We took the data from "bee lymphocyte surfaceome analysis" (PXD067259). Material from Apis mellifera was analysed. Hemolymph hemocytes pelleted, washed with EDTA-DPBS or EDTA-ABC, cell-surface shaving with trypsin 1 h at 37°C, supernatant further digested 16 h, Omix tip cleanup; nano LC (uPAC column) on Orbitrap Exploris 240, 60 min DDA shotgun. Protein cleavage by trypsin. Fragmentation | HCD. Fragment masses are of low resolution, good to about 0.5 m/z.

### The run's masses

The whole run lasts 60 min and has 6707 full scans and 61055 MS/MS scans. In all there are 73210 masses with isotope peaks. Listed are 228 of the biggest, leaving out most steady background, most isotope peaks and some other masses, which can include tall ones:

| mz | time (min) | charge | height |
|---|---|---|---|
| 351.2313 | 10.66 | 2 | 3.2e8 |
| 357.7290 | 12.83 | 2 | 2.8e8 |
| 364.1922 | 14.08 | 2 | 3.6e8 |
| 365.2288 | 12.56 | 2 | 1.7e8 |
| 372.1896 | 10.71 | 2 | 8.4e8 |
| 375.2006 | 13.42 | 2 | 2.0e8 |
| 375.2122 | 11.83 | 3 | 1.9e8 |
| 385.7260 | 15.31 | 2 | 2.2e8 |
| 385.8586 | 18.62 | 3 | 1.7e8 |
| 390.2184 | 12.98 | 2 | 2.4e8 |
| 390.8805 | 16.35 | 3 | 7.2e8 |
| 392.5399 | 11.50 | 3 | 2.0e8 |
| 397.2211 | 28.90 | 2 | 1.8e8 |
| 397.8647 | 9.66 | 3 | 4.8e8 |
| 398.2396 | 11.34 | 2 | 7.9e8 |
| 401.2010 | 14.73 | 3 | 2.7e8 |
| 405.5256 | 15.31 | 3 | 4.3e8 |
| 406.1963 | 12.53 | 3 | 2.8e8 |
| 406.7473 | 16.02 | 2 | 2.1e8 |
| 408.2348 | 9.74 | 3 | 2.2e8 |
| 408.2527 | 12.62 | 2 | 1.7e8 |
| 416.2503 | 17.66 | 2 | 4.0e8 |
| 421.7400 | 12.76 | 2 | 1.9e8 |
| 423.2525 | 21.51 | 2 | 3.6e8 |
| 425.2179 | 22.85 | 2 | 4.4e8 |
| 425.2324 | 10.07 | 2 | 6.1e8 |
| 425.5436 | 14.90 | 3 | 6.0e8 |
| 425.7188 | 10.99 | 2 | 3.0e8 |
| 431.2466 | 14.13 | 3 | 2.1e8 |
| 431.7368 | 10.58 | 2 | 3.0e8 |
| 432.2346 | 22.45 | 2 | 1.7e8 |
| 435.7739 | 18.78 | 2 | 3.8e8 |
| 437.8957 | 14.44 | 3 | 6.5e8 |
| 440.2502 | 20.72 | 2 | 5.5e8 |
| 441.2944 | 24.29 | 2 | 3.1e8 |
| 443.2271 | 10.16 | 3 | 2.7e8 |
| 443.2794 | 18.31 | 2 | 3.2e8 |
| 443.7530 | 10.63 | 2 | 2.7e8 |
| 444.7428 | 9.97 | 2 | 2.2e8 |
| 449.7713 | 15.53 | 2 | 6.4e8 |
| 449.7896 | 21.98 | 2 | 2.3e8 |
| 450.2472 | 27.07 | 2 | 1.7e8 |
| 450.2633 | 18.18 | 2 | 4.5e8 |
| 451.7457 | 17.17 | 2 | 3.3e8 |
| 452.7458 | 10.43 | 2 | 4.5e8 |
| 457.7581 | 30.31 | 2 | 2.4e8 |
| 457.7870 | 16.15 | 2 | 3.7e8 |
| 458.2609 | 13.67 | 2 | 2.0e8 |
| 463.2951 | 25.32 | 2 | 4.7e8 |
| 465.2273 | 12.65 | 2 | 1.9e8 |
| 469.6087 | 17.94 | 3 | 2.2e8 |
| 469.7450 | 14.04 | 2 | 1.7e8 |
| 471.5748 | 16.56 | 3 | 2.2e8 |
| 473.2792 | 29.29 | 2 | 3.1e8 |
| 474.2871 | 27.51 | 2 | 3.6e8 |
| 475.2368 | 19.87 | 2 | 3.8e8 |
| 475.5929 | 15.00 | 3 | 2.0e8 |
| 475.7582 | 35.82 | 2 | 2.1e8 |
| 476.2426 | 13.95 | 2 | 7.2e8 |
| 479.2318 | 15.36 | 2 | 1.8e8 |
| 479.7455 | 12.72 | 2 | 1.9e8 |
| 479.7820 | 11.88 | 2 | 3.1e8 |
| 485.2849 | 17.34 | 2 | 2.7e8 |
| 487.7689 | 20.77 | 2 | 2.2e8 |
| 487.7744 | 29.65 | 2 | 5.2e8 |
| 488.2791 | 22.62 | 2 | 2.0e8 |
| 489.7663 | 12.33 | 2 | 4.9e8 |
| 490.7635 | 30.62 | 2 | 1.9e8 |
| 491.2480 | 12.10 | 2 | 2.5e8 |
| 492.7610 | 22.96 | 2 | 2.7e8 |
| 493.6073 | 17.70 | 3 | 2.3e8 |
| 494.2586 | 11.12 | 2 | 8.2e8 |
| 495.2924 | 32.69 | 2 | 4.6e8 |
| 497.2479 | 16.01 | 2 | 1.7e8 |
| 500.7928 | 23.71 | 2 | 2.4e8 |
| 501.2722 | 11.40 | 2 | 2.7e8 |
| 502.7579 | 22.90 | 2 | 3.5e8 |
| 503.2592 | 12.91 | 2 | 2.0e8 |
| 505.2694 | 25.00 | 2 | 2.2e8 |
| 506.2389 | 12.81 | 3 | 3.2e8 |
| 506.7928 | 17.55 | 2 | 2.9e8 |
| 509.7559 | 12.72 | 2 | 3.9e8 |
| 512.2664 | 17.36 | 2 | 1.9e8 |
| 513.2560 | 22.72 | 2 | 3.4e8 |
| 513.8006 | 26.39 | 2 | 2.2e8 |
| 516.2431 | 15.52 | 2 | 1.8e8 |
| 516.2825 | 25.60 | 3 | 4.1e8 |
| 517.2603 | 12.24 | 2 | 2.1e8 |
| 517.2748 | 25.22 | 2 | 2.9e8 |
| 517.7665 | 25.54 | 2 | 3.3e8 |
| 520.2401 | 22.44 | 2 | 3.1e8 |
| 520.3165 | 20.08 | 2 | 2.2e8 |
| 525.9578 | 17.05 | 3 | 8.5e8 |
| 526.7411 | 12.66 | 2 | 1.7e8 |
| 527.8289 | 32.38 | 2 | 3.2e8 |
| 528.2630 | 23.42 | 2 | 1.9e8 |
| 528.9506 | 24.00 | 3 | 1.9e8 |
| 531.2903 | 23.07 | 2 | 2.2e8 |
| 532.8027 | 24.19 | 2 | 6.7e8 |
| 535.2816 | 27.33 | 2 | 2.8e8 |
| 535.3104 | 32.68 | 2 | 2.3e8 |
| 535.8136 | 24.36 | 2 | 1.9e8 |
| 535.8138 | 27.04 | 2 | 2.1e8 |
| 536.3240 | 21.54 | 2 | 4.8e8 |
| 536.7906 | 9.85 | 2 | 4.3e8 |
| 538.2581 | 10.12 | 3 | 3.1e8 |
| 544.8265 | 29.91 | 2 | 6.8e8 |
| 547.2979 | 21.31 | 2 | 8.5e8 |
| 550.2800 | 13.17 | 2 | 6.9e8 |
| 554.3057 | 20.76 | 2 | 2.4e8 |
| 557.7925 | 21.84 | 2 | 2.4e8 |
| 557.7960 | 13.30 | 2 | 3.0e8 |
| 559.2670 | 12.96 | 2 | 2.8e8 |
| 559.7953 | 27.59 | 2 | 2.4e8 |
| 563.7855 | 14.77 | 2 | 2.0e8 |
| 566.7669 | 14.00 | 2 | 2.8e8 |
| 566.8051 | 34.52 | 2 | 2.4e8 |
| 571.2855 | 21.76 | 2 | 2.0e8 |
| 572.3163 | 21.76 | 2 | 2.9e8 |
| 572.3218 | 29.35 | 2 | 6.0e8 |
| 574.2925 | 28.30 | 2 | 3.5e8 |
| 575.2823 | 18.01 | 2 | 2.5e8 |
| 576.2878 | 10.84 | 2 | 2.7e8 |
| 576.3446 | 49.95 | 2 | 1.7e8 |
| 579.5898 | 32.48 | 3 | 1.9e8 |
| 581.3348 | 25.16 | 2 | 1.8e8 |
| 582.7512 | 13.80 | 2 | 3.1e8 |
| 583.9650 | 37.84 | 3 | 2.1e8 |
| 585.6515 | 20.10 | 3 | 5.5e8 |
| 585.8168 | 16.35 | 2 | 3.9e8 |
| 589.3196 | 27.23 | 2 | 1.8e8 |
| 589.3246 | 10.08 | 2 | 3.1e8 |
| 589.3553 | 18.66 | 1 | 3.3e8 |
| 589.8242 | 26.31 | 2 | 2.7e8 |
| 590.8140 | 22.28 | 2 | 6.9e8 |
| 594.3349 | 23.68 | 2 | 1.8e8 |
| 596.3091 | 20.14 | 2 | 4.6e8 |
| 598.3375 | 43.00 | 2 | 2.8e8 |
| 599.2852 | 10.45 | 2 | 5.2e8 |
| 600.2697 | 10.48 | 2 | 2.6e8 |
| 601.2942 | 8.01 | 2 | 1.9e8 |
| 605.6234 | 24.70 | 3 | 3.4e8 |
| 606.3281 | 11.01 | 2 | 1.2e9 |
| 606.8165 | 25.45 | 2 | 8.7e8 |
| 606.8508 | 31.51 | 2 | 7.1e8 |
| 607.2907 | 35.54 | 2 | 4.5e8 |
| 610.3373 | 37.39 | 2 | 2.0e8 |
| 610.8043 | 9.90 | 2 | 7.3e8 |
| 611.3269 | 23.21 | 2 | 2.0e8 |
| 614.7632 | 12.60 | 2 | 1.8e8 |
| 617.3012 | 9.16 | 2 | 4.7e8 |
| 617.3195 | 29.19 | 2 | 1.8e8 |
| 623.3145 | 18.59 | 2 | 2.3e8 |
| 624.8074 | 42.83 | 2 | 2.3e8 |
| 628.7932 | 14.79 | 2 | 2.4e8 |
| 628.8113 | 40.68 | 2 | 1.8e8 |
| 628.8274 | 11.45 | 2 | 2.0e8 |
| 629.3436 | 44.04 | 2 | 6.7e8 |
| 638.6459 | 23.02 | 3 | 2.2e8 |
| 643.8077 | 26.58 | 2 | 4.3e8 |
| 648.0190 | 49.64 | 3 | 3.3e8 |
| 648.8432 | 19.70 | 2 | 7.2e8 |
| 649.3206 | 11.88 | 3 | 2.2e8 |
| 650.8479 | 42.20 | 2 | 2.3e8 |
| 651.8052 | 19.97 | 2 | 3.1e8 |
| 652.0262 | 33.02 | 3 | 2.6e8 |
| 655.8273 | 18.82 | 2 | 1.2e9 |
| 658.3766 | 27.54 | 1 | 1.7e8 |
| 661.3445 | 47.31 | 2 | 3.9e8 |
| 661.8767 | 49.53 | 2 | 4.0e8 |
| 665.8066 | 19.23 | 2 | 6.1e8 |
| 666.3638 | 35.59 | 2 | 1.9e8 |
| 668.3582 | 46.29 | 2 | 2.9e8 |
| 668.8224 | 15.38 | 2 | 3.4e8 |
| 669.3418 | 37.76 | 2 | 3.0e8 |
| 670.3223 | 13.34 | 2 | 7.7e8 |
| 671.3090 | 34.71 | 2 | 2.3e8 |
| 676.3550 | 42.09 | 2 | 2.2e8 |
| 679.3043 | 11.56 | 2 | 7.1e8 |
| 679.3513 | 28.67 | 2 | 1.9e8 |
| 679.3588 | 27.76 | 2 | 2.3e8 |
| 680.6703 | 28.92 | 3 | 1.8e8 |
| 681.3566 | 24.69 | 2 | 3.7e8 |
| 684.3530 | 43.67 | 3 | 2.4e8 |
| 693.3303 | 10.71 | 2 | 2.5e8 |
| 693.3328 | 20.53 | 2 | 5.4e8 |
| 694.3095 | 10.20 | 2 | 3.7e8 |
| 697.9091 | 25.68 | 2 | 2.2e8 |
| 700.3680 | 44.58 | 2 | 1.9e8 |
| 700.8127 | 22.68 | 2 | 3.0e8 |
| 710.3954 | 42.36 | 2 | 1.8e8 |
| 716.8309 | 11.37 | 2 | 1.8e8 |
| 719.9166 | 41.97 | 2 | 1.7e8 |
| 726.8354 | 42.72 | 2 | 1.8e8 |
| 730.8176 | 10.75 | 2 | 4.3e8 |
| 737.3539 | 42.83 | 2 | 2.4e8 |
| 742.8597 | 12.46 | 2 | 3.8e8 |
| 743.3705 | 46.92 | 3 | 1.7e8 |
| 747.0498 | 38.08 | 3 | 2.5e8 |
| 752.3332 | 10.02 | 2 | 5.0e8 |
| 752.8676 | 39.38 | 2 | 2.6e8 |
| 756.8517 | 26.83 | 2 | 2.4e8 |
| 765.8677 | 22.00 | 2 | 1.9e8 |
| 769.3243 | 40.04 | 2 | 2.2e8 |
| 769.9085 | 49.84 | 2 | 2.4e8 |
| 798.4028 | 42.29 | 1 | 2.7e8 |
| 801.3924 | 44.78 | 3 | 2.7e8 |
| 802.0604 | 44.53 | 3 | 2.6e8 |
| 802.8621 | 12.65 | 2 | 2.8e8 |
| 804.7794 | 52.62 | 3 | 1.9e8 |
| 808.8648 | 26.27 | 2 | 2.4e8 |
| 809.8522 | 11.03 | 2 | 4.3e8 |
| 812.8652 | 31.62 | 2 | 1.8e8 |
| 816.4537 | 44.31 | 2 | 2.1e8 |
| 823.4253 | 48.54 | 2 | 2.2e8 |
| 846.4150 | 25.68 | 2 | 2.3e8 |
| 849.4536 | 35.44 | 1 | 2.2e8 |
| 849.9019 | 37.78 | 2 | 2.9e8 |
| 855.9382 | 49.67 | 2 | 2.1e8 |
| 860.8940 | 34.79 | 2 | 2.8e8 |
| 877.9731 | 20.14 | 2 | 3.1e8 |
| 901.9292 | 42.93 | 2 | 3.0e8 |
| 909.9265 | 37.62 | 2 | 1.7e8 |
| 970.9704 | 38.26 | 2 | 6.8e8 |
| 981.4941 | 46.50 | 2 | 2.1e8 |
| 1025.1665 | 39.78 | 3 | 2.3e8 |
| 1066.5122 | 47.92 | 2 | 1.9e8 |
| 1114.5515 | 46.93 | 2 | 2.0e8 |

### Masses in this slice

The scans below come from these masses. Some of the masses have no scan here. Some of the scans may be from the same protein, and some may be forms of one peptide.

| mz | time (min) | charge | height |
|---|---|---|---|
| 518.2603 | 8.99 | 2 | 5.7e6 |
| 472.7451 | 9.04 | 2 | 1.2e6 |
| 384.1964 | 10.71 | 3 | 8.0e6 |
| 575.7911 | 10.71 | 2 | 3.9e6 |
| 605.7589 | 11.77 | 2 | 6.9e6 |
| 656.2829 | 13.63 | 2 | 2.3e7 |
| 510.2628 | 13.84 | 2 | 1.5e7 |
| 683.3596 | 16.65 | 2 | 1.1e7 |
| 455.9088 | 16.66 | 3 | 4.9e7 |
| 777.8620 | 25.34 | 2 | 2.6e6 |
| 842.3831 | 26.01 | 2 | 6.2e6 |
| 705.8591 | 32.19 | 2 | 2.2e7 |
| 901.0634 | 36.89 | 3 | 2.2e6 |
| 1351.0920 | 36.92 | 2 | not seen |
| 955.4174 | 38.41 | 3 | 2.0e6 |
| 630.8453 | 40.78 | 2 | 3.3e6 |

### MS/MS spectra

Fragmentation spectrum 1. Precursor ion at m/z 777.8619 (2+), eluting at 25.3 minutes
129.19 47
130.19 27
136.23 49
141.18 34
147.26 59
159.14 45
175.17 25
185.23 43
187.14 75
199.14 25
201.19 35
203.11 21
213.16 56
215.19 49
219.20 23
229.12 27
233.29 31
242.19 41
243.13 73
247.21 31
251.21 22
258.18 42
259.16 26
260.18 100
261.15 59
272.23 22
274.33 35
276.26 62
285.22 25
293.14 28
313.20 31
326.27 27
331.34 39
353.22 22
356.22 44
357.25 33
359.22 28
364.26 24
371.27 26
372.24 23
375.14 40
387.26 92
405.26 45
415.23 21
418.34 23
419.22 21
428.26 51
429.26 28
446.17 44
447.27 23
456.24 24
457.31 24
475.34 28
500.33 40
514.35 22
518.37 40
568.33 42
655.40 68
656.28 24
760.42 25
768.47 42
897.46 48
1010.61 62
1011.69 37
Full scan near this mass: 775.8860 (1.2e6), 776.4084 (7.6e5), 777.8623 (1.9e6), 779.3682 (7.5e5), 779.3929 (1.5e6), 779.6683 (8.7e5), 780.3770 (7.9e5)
Candidate peptides:
1) ADSGDVIEISYEEK [99%]
What each peak is: 147.26: y1; 276.26: y2; 405.26: y3; 568.33: y4; 655.40: y5; 768.47: y6; 897.46: y7; 1010.61: y8; 187.14: b2; 274.33: b3; 331.34: b4; 446.17: b5; 129.19: y1-H2O; 313.20: b4-H2O; 428.26: b5-H2O; 159.14: a2; 136.23: Y immonium; 656.28: y5 isotope; 1011.69: y8 isotope

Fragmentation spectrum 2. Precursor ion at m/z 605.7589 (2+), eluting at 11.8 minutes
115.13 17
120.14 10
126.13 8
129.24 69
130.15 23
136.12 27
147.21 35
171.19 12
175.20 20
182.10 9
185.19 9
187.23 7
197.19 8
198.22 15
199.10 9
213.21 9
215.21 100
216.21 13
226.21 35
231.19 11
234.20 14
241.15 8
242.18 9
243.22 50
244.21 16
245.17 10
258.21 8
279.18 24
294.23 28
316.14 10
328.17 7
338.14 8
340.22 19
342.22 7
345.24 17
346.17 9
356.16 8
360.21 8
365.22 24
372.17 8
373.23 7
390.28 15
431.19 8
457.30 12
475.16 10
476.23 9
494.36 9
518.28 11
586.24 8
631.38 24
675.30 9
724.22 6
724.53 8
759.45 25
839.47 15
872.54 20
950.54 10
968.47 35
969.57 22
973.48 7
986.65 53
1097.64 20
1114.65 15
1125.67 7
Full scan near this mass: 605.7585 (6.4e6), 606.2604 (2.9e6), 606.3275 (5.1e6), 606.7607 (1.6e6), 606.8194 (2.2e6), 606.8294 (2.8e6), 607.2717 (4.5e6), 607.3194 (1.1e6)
Candidate peptides:
1) LEEDDDEAFK [99%]
What each peak is: 147.21: y1; 294.23: y2; 365.22: y3; 494.36: y4; 724.53: y6; 839.47: y7; 968.47: y8; 1097.64: y9; 243.22: b2; 372.17: b3; 129.24: y1-H2O; 215.21: a2; 120.14: F immonium; 969.57: y8 isotope

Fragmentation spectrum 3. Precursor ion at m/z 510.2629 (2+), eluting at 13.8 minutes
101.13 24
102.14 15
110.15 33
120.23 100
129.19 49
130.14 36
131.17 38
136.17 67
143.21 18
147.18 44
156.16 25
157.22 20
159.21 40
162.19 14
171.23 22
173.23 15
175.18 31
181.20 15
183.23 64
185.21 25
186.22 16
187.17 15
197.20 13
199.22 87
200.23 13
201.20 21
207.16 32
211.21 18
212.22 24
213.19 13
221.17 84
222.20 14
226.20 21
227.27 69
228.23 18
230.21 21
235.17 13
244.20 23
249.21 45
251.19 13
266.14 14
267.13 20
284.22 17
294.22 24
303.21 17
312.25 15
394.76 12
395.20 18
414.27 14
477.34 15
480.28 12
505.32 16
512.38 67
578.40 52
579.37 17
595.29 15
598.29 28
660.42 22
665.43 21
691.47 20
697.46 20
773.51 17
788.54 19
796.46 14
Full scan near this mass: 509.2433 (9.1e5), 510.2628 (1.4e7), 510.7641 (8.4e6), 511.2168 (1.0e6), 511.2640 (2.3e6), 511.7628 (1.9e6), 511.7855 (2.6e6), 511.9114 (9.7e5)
Candidate peptides:
1) QDIGTAMGVK [90%]
What each peak is: 147.18: y1; 303.21: y3; 505.32: y5; 244.20: b2; 414.27: b4; 129.19: y1-H2O; 226.20: b2-H2O; 101.13: a1

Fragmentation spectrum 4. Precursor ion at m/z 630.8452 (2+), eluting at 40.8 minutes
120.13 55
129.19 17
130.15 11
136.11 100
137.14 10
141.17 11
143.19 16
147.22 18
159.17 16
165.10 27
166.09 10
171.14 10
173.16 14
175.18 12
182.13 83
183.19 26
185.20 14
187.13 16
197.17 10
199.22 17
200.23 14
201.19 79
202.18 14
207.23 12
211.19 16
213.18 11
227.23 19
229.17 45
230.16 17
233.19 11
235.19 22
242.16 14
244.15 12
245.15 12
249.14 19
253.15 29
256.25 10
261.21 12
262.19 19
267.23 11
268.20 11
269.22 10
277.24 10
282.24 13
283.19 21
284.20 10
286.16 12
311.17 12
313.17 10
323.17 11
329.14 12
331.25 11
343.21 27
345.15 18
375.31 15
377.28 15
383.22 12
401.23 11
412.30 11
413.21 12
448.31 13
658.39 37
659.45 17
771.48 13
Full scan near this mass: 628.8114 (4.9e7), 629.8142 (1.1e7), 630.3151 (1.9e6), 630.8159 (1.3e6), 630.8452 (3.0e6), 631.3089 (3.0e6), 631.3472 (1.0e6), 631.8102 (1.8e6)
Candidate peptides:
1) DINFIPLATEK [99%]
What each peak is: 147.22: y1; 377.28: y3; 448.31: y4; 658.39: y6; 771.48: y7; 229.17: b2; 343.21: b3; 129.19: y1-H2O; 211.19: b2-H2O; 201.19: a2; 120.13: F immonium; 659.45: y6 isotope

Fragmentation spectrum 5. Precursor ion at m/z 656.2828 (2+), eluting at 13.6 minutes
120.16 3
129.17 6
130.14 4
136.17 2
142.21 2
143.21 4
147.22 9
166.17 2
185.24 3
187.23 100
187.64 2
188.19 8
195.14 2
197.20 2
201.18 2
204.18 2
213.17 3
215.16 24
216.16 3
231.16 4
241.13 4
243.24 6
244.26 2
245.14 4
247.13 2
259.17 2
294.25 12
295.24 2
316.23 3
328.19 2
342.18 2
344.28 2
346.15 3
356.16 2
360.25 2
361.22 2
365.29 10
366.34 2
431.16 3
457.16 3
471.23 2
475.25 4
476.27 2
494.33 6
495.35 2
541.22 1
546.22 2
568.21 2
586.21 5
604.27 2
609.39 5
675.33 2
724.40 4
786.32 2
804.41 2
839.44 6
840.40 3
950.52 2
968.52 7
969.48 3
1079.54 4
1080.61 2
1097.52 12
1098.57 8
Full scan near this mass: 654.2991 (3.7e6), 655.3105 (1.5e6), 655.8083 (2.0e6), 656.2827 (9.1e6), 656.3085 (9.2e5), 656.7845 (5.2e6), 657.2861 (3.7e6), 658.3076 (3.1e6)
Against scan 2, the neutral mass is about 101.05 Da heavier. Shared peaks include scan 2's y1, y2, y3, y4, y6, y7, y8 and y9. Shifted by that mass: that scan's b2 to 344.28 (b3 here).
Candidate peptides:
1) TLEEDDDEAFK [99%]
What each peak is: 147.22: y1; 294.25: y2; 365.29: y3; 494.33: y4; 609.39: y5; 724.40: y6; 839.44: y7; 968.52: y8; 1097.52: y9; 215.16: b2; 344.28: b3; 129.17: y1-H2O; 1079.54: y9-H2O; 197.20: b2-H2O; 187.23: a2; 316.23: a3; 675.33: a6; 120.16: F immonium; 366.34: y3 isotope; 495.35: y4 isotope; 840.40: y7 isotope; 969.48: y8 isotope; 1080.61: y9-H2O isotope; 1098.57: y9 isotope

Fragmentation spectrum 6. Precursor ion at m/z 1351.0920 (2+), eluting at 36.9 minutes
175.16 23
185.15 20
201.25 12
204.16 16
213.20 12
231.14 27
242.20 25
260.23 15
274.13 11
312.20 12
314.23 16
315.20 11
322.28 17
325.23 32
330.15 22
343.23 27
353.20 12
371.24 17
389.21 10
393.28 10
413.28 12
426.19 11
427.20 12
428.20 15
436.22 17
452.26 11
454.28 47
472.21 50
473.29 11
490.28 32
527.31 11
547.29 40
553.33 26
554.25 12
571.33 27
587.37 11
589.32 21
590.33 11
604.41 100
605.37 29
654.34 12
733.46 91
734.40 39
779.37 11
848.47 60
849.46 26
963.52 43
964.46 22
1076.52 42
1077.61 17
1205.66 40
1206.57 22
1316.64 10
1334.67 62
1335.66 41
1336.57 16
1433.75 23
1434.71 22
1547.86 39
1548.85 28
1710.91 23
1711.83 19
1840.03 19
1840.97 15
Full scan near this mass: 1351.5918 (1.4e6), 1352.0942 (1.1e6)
Candidate peptides:
1) TGTTEVTGDEYNVEELDDEGPGAFR [99%]
What each peak is: 175.16: y1; 322.28: y2; 393.28: y3; 547.29: y5; 604.41: y6; 733.46: y7; 848.47: y8; 963.52: y9; 1076.52: y10; 1205.66: y11; 1334.67: y12; 1433.75: y13; 1547.86: y14; 1710.91: y15; 260.23: b3; 490.28: b5; 589.32: b6; 587.37: y6-NH3; 1316.64: y12-H2O; 242.20: b3-H2O; 343.23: b4-H2O; 472.21: b5-H2O; 571.33: b6-H2O; 473.29: b5-H2O isotope; 605.37: y6 isotope; 734.40: y7 isotope; 849.46: y8 isotope; 964.46: y9 isotope; 1077.61: y10 isotope; 1206.57: y11 isotope; 1335.66: y12 isotope; 1434.71: y13 isotope; 1548.85: y14 isotope; 1711.83: y15 isotope

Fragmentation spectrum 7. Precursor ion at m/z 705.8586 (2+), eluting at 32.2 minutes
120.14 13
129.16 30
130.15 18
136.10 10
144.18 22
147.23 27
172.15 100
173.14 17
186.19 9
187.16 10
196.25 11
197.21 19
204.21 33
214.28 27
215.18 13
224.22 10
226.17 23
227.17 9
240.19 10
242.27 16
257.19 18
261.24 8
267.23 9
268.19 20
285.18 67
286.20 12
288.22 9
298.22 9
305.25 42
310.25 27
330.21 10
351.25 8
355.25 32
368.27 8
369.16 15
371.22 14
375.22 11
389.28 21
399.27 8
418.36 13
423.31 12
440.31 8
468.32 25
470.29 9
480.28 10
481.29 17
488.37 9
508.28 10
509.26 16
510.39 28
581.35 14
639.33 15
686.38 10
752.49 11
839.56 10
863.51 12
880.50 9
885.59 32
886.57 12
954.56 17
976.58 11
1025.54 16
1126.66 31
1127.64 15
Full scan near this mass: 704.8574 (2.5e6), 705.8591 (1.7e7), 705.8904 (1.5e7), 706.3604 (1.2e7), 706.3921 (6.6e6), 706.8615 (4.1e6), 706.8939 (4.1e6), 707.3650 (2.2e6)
Candidate peptides:
1) NGITADSIESIYK [99%]
What each peak is: 147.23: y1; 310.25: y2; 423.31: y3; 510.39: y4; 639.33: y5; 752.49: y6; 839.56: y7; 954.56: y8; 1025.54: y9; 1126.66: y10; 172.15: b2; 285.18: b3; 129.16: y1-H2O; 267.23: b3-H2O; 268.19: b3-NH3; 368.27: b4-H2O; 369.16: b4-NH3; 440.31: b5-NH3; 144.18: a2; 257.19: a3; 136.10: Y immonium; 1127.64: y10 isotope

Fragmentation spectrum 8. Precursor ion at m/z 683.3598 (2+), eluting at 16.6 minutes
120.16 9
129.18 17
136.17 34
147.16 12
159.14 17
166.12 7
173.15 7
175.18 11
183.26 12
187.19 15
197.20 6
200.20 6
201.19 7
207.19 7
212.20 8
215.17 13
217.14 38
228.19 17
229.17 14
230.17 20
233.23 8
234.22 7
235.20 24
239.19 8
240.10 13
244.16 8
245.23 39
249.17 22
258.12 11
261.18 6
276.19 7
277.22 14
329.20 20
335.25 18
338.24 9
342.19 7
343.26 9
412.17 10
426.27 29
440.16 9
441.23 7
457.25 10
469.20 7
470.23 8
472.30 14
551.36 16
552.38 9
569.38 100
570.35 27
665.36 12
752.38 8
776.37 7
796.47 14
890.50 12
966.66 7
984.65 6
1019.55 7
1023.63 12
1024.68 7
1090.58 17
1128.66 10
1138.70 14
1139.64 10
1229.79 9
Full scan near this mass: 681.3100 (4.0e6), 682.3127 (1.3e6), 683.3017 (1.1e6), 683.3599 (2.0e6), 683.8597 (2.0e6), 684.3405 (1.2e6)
Candidate peptides:
1) GAVDGGLNIPHSTK [99%]
What each peak is: 147.16: y1; 335.25: y3; 472.30: y4; 569.38: y5; 796.47: y7; 966.66: y9; 1023.63: y10; 1138.70: y11; 228.19: b3; 343.26: b4; 457.25: b6; 230.17: y2-H2O; 551.36: y5-H2O; 665.36: y6-NH3; 200.20: a3; 1090.58: a12; 129.18: b2 or y1-H2O; 1024.68: y10 isotope; 1139.64: y11 isotope

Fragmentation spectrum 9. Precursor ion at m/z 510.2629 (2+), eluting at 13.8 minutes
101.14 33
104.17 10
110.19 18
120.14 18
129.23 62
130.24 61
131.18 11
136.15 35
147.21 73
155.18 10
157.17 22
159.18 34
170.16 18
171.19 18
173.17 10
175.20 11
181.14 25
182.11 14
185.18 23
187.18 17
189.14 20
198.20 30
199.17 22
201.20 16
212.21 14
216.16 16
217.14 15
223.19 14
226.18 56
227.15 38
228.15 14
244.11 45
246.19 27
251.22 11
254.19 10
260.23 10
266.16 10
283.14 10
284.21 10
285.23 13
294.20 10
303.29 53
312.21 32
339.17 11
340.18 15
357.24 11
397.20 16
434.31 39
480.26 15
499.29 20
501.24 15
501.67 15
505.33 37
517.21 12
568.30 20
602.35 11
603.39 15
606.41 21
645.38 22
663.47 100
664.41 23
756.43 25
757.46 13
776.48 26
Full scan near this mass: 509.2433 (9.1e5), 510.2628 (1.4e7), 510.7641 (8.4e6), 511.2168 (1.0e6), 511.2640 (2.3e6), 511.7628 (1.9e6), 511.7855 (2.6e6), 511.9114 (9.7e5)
Same precursor as scan 3 and at about the same time. The peaks in common include scan 3's b2, y1, y3 and y5.
Candidate peptides:
1) QDIGTAMGVK [99%]
What each peak is: 147.21: y1; 246.19: y2; 303.29: y3; 434.31: y4; 505.33: y5; 606.41: y6; 663.47: y7; 776.48: y8; 244.11: b2; 357.24: b3; 129.23: y1-H2O; 285.23: y3-H2O; 645.38: y7-H2O; 226.18: b2-H2O; 339.17: b3-H2O; 340.18: b3-NH3; 397.20: b4-NH3; 568.30: b6-H2O; 756.43: b8-H2O; 101.14: a1; 216.16: a2; 501.24: precursor-H2O++; 104.17: M immonium; 664.41: y7 isotope; 757.46: b8-H2O isotope

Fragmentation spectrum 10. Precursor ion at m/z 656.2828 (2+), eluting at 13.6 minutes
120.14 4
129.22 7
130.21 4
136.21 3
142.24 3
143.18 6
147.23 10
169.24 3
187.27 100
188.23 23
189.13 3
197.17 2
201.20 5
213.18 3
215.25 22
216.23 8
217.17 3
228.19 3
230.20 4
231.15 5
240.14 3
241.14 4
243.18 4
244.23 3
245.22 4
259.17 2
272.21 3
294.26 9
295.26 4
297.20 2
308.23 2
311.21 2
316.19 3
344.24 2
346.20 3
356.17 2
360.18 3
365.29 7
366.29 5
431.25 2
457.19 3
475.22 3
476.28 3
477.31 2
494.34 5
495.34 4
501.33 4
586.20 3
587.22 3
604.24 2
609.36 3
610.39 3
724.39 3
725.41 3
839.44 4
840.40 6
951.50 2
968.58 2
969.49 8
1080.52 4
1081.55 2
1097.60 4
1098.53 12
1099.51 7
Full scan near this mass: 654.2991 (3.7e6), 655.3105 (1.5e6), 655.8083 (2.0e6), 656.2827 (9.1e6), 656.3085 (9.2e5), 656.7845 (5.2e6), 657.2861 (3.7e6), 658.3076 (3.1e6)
The same precursor as scan 5 and at about the same time. Shared peaks include that scan's b3, y1, y2, y3, y4, y5, y6 and y7.
Candidate peptides:
1) TLEEDDDEAFK [99%]
What each peak is: 147.23: y1; 294.26: y2; 365.29: y3; 494.34: y4; 609.36: y5; 724.39: y6; 839.44: y7; 215.25: b2; 344.24: b3; 129.22: y1-H2O; 951.50: y8-NH3; 1080.52: y9-NH3; 197.17: b2-H2O; 187.27: a2; 316.19: a3; 120.14: F immonium; 1081.55: y9-NH3 isotope

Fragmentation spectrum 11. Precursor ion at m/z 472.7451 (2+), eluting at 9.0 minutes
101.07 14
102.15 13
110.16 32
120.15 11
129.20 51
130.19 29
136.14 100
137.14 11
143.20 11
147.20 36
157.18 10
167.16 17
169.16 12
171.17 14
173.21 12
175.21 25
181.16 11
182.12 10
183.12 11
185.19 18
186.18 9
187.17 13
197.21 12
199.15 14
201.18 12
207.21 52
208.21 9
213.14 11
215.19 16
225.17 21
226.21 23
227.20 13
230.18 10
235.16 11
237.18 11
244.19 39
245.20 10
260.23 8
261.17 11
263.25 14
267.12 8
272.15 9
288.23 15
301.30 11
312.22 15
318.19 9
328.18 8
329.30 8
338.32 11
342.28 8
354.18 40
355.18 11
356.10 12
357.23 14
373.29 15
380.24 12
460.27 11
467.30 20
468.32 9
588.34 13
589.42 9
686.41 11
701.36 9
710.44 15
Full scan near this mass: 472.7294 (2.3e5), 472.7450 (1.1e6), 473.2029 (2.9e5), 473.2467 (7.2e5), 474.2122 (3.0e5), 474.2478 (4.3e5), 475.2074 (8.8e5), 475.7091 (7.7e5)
Candidate peptides:
1) AYSHELPK [90%]
2) YAHTDLPK [10%]
Different peptides fit this precursor.
What each peak is (best match): 147.20: y1; 244.19: y2; 357.23: y3; 710.44: y6; 235.16: b2; 588.34: b5; 701.36: b6; 129.20: y1-H2O; 226.21: y2-H2O; 207.21: a2; 110.16: H immonium; 136.14: Y immonium

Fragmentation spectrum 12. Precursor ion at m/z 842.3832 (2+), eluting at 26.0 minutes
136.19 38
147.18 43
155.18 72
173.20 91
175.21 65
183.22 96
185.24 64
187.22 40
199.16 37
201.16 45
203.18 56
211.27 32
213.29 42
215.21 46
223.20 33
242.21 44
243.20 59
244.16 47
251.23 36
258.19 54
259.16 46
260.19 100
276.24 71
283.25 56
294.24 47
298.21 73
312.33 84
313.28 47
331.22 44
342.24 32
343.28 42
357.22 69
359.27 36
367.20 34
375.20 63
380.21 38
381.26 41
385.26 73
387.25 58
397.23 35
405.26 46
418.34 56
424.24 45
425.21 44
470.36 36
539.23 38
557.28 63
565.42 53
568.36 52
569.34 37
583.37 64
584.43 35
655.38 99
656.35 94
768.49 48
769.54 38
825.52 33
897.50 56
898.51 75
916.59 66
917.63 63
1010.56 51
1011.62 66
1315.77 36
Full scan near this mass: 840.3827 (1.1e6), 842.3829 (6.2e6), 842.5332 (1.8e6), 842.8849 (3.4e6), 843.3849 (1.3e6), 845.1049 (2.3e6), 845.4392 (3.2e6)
Compared with scan 1, this peptide measures about 129.04 Da heavier. The peaks in common include scan 1's y1, y2, y3, y4, y5, y6, y7 and y8.
Candidate peptides:
1) EADSGDVIEISYEEK [99%]
What each peak is: 147.18: y1; 276.24: y2; 405.26: y3; 568.36: y4; 655.38: y5; 768.49: y6; 897.50: y7; 1010.56: y8; 201.16: b2; 916.59: b9; 183.22: b2-H2O; 298.21: b3-H2O; 385.26: b4-H2O; 557.28: b6-H2O; 173.20: a2; 136.19: Y immonium

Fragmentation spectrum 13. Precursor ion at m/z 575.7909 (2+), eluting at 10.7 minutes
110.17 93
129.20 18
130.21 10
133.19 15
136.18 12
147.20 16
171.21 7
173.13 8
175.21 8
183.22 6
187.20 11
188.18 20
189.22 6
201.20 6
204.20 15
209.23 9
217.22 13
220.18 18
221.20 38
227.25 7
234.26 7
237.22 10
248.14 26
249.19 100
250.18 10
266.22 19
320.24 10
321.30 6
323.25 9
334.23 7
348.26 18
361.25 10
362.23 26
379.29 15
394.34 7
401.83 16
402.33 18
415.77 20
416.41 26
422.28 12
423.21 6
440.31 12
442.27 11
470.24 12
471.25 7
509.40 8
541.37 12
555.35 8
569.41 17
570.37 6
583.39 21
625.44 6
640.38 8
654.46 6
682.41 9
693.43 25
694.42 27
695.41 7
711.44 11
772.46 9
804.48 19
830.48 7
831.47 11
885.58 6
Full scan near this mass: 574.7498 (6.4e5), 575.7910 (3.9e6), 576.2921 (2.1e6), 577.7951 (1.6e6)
Candidate peptides:
1) QHIFGQHVAN [99%]
What each peak is: 133.19: y1; 204.20: y2; 440.31: y4; 625.44: y6; 772.46: y7; 885.58: y8; 266.22: b2; 379.29: b3; 583.39: b5; 711.44: b6; 187.20: y2-NH3; 422.28: y4-H2O; 248.14: b2-H2O; 249.19: b2-NH3; 361.25: b3-H2O; 362.23: b3-NH3; 509.40: b4-NH3; 693.43: b6-H2O; 694.42: b6-NH3; 830.48: b7-H2O; 831.47: b7-NH3; 555.35: a5; 110.17: H immonium; 695.41: b6-NH3 isotope

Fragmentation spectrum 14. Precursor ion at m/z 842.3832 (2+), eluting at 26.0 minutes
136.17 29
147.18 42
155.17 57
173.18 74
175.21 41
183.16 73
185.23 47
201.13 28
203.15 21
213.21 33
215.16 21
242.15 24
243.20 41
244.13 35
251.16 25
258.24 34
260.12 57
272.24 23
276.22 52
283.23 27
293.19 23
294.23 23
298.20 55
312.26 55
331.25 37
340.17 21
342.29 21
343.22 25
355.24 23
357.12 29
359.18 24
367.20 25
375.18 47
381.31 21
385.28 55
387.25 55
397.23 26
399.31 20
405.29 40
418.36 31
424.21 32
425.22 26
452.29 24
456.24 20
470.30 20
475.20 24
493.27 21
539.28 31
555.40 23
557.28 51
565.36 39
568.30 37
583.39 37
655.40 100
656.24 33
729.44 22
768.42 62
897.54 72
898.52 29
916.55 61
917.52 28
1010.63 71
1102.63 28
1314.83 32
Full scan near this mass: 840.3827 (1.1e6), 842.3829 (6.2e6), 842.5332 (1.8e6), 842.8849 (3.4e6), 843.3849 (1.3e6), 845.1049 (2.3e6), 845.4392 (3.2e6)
The same precursor as scan 12 and at about the same time. Shared peaks include scan 12's y1, y2, y3, y4, y5, y6, y7 and y8.
Candidate peptides:
1) EADSGDVIEISYEEK [99%]
What each peak is: 147.18: y1; 276.22: y2; 405.29: y3; 568.30: y4; 655.40: y5; 768.42: y6; 897.54: y7; 1010.63: y8; 555.40: y9++; 201.13: b2; 916.55: b9; 183.16: b2-H2O; 298.20: b3-H2O; 385.28: b4-H2O; 557.28: b6-H2O; 173.18: a2; 136.17: Y immonium; 656.24: y5 isotope; 898.52: y7 isotope; 917.52: b9 isotope

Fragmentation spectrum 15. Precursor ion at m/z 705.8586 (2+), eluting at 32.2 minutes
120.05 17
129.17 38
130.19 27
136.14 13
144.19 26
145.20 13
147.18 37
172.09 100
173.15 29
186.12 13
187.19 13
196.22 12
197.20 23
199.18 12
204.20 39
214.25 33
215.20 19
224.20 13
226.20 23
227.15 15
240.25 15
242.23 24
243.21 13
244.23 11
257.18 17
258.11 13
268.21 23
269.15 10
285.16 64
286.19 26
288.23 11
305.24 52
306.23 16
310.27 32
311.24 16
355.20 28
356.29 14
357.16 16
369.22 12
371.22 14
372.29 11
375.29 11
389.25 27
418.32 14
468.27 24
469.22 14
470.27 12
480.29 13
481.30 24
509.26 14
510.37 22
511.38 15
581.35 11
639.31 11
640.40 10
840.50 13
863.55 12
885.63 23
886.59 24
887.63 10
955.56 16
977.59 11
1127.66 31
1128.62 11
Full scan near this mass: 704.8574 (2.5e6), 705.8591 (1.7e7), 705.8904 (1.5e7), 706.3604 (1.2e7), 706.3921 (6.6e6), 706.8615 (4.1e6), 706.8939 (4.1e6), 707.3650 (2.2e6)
The same precursor as scan 7 and at about the same time. Recurring here: scan 7's b2, b3, y1, y2, y4 and y5.
Candidate peptides:
1) NGITADSIESIYK [99%]
What each peak is: 147.18: y1; 310.27: y2; 510.37: y4; 639.31: y5; 172.09: b2; 285.16: b3; 129.17: y1-H2O; 268.21: b3-NH3; 369.22: b4-NH3; 144.19: a2; 257.18: a3; 136.14: Y immonium

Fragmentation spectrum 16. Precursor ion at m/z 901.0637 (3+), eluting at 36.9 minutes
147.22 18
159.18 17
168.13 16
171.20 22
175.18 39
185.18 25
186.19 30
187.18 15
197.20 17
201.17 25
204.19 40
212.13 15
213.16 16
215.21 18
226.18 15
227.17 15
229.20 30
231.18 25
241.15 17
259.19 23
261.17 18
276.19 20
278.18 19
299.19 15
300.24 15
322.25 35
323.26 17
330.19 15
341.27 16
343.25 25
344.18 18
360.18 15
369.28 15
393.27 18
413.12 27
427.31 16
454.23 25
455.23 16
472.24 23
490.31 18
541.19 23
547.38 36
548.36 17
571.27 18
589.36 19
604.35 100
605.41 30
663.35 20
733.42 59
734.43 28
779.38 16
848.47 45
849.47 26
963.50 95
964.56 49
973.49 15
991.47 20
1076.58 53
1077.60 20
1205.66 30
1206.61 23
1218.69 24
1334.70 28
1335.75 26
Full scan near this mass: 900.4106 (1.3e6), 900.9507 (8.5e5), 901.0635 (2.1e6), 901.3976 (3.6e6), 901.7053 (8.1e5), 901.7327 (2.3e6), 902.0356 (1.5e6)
The same neutral mass as scan 6, at another charge and at about the same time. Recurring here: scan 6's y5, y6, y7, y8, y9, y10, y11 and y12.
Candidate peptides:
1) TGTTEVTGDEYNVEELDDEGPGAFR [99%]
What each peak is: 175.18: y1; 322.25: y2; 393.27: y3; 197.20: y3++; 547.38: y5; 604.35: y6; 733.42: y7; 848.47: y8; 963.50: y9; 1076.58: y10; 1205.66: y11; 1334.70: y12; 159.18: b2; 490.31: b5; 589.36: b6; 991.47: b10; 343.25: b4-H2O; 472.24: b5-H2O; 571.27: b6-H2O; 973.49: b10-H2O; 548.36: y5 isotope; 605.41: y6 isotope; 734.43: y7 isotope; 849.47: y8 isotope; 964.56: y9 isotope; 1077.60: y10 isotope; 1206.61: y11 isotope; 1335.75: y12 isotope

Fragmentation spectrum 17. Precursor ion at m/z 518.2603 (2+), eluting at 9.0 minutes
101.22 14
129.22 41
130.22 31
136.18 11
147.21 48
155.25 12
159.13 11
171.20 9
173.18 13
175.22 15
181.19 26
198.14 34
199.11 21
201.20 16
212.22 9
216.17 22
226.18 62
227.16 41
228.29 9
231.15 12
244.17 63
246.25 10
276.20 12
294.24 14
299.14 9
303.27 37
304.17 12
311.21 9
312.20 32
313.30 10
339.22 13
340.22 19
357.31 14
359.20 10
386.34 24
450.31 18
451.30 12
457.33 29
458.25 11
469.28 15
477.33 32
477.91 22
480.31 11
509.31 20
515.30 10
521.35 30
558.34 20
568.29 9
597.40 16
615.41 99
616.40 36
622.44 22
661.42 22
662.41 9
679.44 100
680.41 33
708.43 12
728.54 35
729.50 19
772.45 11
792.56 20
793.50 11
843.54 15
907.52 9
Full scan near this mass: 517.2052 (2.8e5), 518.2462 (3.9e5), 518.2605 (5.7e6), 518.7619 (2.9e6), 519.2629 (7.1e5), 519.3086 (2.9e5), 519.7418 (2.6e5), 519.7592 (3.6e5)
Compared with scan 3, this peptide measures about 15.99 Da heavier. Recurring here: that scan's b2, y1 and y3. Moved by the same mass: that scan's y5 to 521.35.
Candidate peptides:
1) QDIGTAM(+15.99)GVK [98%]
What each peak is: 147.21: y1; 246.25: y2; 303.27: y3; 450.31: y4; 521.35: y5; 622.44: y6; 679.44: y7; 792.56: y8; 907.52: y9; 244.17: b2; 357.31: b3; 515.30: b5; 129.22: y1-H2O; 661.42: y7-H2O; 226.18: b2-H2O; 339.22: b3-H2O; 340.22: b3-NH3; 568.29: b6-H2O; 772.45: b8-H2O; 101.22: a1; 216.17: a2; 386.34: a4; 558.34: a6; 509.31: precursor-H2O++; 680.41: y7 isotope; 793.50: y8 isotope

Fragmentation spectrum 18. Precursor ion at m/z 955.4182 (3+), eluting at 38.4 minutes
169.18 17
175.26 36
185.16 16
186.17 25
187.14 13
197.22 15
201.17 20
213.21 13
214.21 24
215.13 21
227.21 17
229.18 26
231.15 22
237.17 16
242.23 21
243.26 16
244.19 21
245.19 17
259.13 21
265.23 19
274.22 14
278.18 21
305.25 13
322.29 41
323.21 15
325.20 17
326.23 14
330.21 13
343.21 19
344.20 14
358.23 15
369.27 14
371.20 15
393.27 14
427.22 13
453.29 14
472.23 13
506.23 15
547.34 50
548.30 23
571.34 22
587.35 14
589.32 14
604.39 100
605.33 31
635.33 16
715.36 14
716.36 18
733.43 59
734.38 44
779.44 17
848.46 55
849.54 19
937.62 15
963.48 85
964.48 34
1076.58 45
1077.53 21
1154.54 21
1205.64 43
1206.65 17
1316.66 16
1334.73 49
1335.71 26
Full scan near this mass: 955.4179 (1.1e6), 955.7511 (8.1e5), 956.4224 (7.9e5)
Against scan 6, this peptide measures about 163.06 Da heavier. Shared peaks include scan 6's y5, y6, y7, y8, y9, y10, y11 and y12.
Candidate peptides:
1) YTGTTEVTGDEYNVEELDDEGPGAFR [99%]
What each peak is: 175.26: y1; 322.29: y2; 393.27: y3; 197.22: y3++; 547.34: y5; 274.22: y5++; 604.39: y6; 733.43: y7; 848.46: y8; 963.48: y9; 1076.58: y10; 1205.64: y11; 1334.73: y12; 265.23: b2; 1154.54: b11; 305.25: y2-NH3; 587.35: y6-NH3; 1316.66: y12-H2O; 506.23: b5-H2O; 635.33: b6-H2O; 237.17: a2; 716.36: b13++ or y7-NH3; 548.30: y5 isotope; 605.33: y6 isotope; 849.54: y8 isotope; 964.48: y9 isotope; 1077.53: y10 isotope; 1206.65: y11 isotope; 1335.71: y12 isotope

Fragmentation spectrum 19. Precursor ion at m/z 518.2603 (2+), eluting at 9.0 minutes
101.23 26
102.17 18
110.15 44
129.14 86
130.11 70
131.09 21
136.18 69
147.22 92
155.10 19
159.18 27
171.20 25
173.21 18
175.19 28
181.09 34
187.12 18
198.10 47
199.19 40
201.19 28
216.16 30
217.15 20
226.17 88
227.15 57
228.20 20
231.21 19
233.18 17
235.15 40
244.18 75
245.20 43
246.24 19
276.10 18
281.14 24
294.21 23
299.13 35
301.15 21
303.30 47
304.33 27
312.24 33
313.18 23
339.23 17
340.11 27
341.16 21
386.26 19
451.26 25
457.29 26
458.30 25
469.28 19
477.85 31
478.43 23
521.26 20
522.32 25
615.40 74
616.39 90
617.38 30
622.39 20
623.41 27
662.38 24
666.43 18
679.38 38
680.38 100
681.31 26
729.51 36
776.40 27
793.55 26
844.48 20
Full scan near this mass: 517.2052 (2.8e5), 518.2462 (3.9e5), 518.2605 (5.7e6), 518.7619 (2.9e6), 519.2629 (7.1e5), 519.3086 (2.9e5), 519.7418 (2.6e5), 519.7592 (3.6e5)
Same precursor as scan 17 and at about the same time. Recurring here: scan 17's b2, y1, y3, y5, y6 and y7.
Candidate peptides:
1) QDIGTAM(+15.99)GVK [98%]
What each peak is: 147.22: y1; 303.30: y3; 521.26: y5; 622.39: y6; 679.38: y7; 244.18: b2; 129.14: y1-H2O; 662.38: y7-NH3; 226.17: b2-H2O; 339.23: b3-H2O; 101.23: a1; 216.16: a2; 386.26: a4; 340.11: b3-NH3 or y7++

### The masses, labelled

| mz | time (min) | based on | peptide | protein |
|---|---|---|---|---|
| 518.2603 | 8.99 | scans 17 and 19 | QDIGTAM(+15.99)GVK | H/ACA snoRNP protein NHP2 (A0A7M7R8U9) |
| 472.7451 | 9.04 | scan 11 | AYSHELPK | Large ribosomal subunit protein uL18 (A0A7M7TFV0) |
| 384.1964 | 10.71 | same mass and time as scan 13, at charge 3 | QHIFGQHVAN | Large ribosomal subunit protein uL18 (A0A7M7TFV0) |
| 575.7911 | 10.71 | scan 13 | QHIFGQHVAN | Large ribosomal subunit protein uL18 (A0A7M7TFV0) |
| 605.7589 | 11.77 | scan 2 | LEEDDDEAFK | Large ribosomal subunit protein uL18 (A0A7M7TFV0) |
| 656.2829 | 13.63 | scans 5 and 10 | TLEEDDDEAFK | Large ribosomal subunit protein uL18 (A0A7M7TFV0) |
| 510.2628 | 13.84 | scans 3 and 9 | QDIGTAMGVK | H/ACA snoRNP protein NHP2 (A0A7M7R8U9) |
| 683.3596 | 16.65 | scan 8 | GAVDGGLNIPHSTK | Large ribosomal subunit protein uL18 (A0A7M7TFV0) |
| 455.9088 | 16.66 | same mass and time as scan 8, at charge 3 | GAVDGGLNIPHSTK | Large ribosomal subunit protein uL18 (A0A7M7TFV0) |
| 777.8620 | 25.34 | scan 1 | ADSGDVIEISYEEK | H/ACA snoRNP protein NHP2 (A0A7M7R8U9) |
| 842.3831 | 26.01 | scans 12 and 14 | EADSGDVIEISYEEK | H/ACA snoRNP protein NHP2 (A0A7M7R8U9) |
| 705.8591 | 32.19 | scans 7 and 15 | NGITADSIESIYK | Large ribosomal subunit protein uL18 (A0A7M7TFV0) |
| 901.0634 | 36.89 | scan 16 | TGTTEVTGDEYNVEELDDEGPGAFR | Large ribosomal subunit protein uL18 (A0A7M7TFV0) |
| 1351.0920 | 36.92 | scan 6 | TGTTEVTGDEYNVEELDDEGPGAFR | Large ribosomal subunit protein uL18 (A0A7M7TFV0) |
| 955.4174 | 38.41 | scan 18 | YTGTTEVTGDEYNVEELDDEGPGAFR | Large ribosomal subunit protein uL18 (A0A7M7TFV0) |
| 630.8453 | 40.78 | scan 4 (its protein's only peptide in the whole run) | DINFIPLATEK | Uncharacterized protein LOC725171 (A0A7M7LRI7) (rests on one peptide) |

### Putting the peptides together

- Scans 1, 3, 9, 12, 14, 17 and 19: 3 peptides of H/ACA snoRNP protein NHP2 (LOC552781, A0A7M7R8U9). These scans cover residues 16-30 and 116-125 of its 157 residues.
- Scans 2, 5, 6, 7, 8, 10, 11, 13, 15, 16 and 18: 8 peptides of Large ribosomal subunit protein uL18 (552241, A0A7M7TFV0). These scans cover residues 78-85, 119-144, 166-179, 198-207, 211-221 and 230-242 of its 298 residues.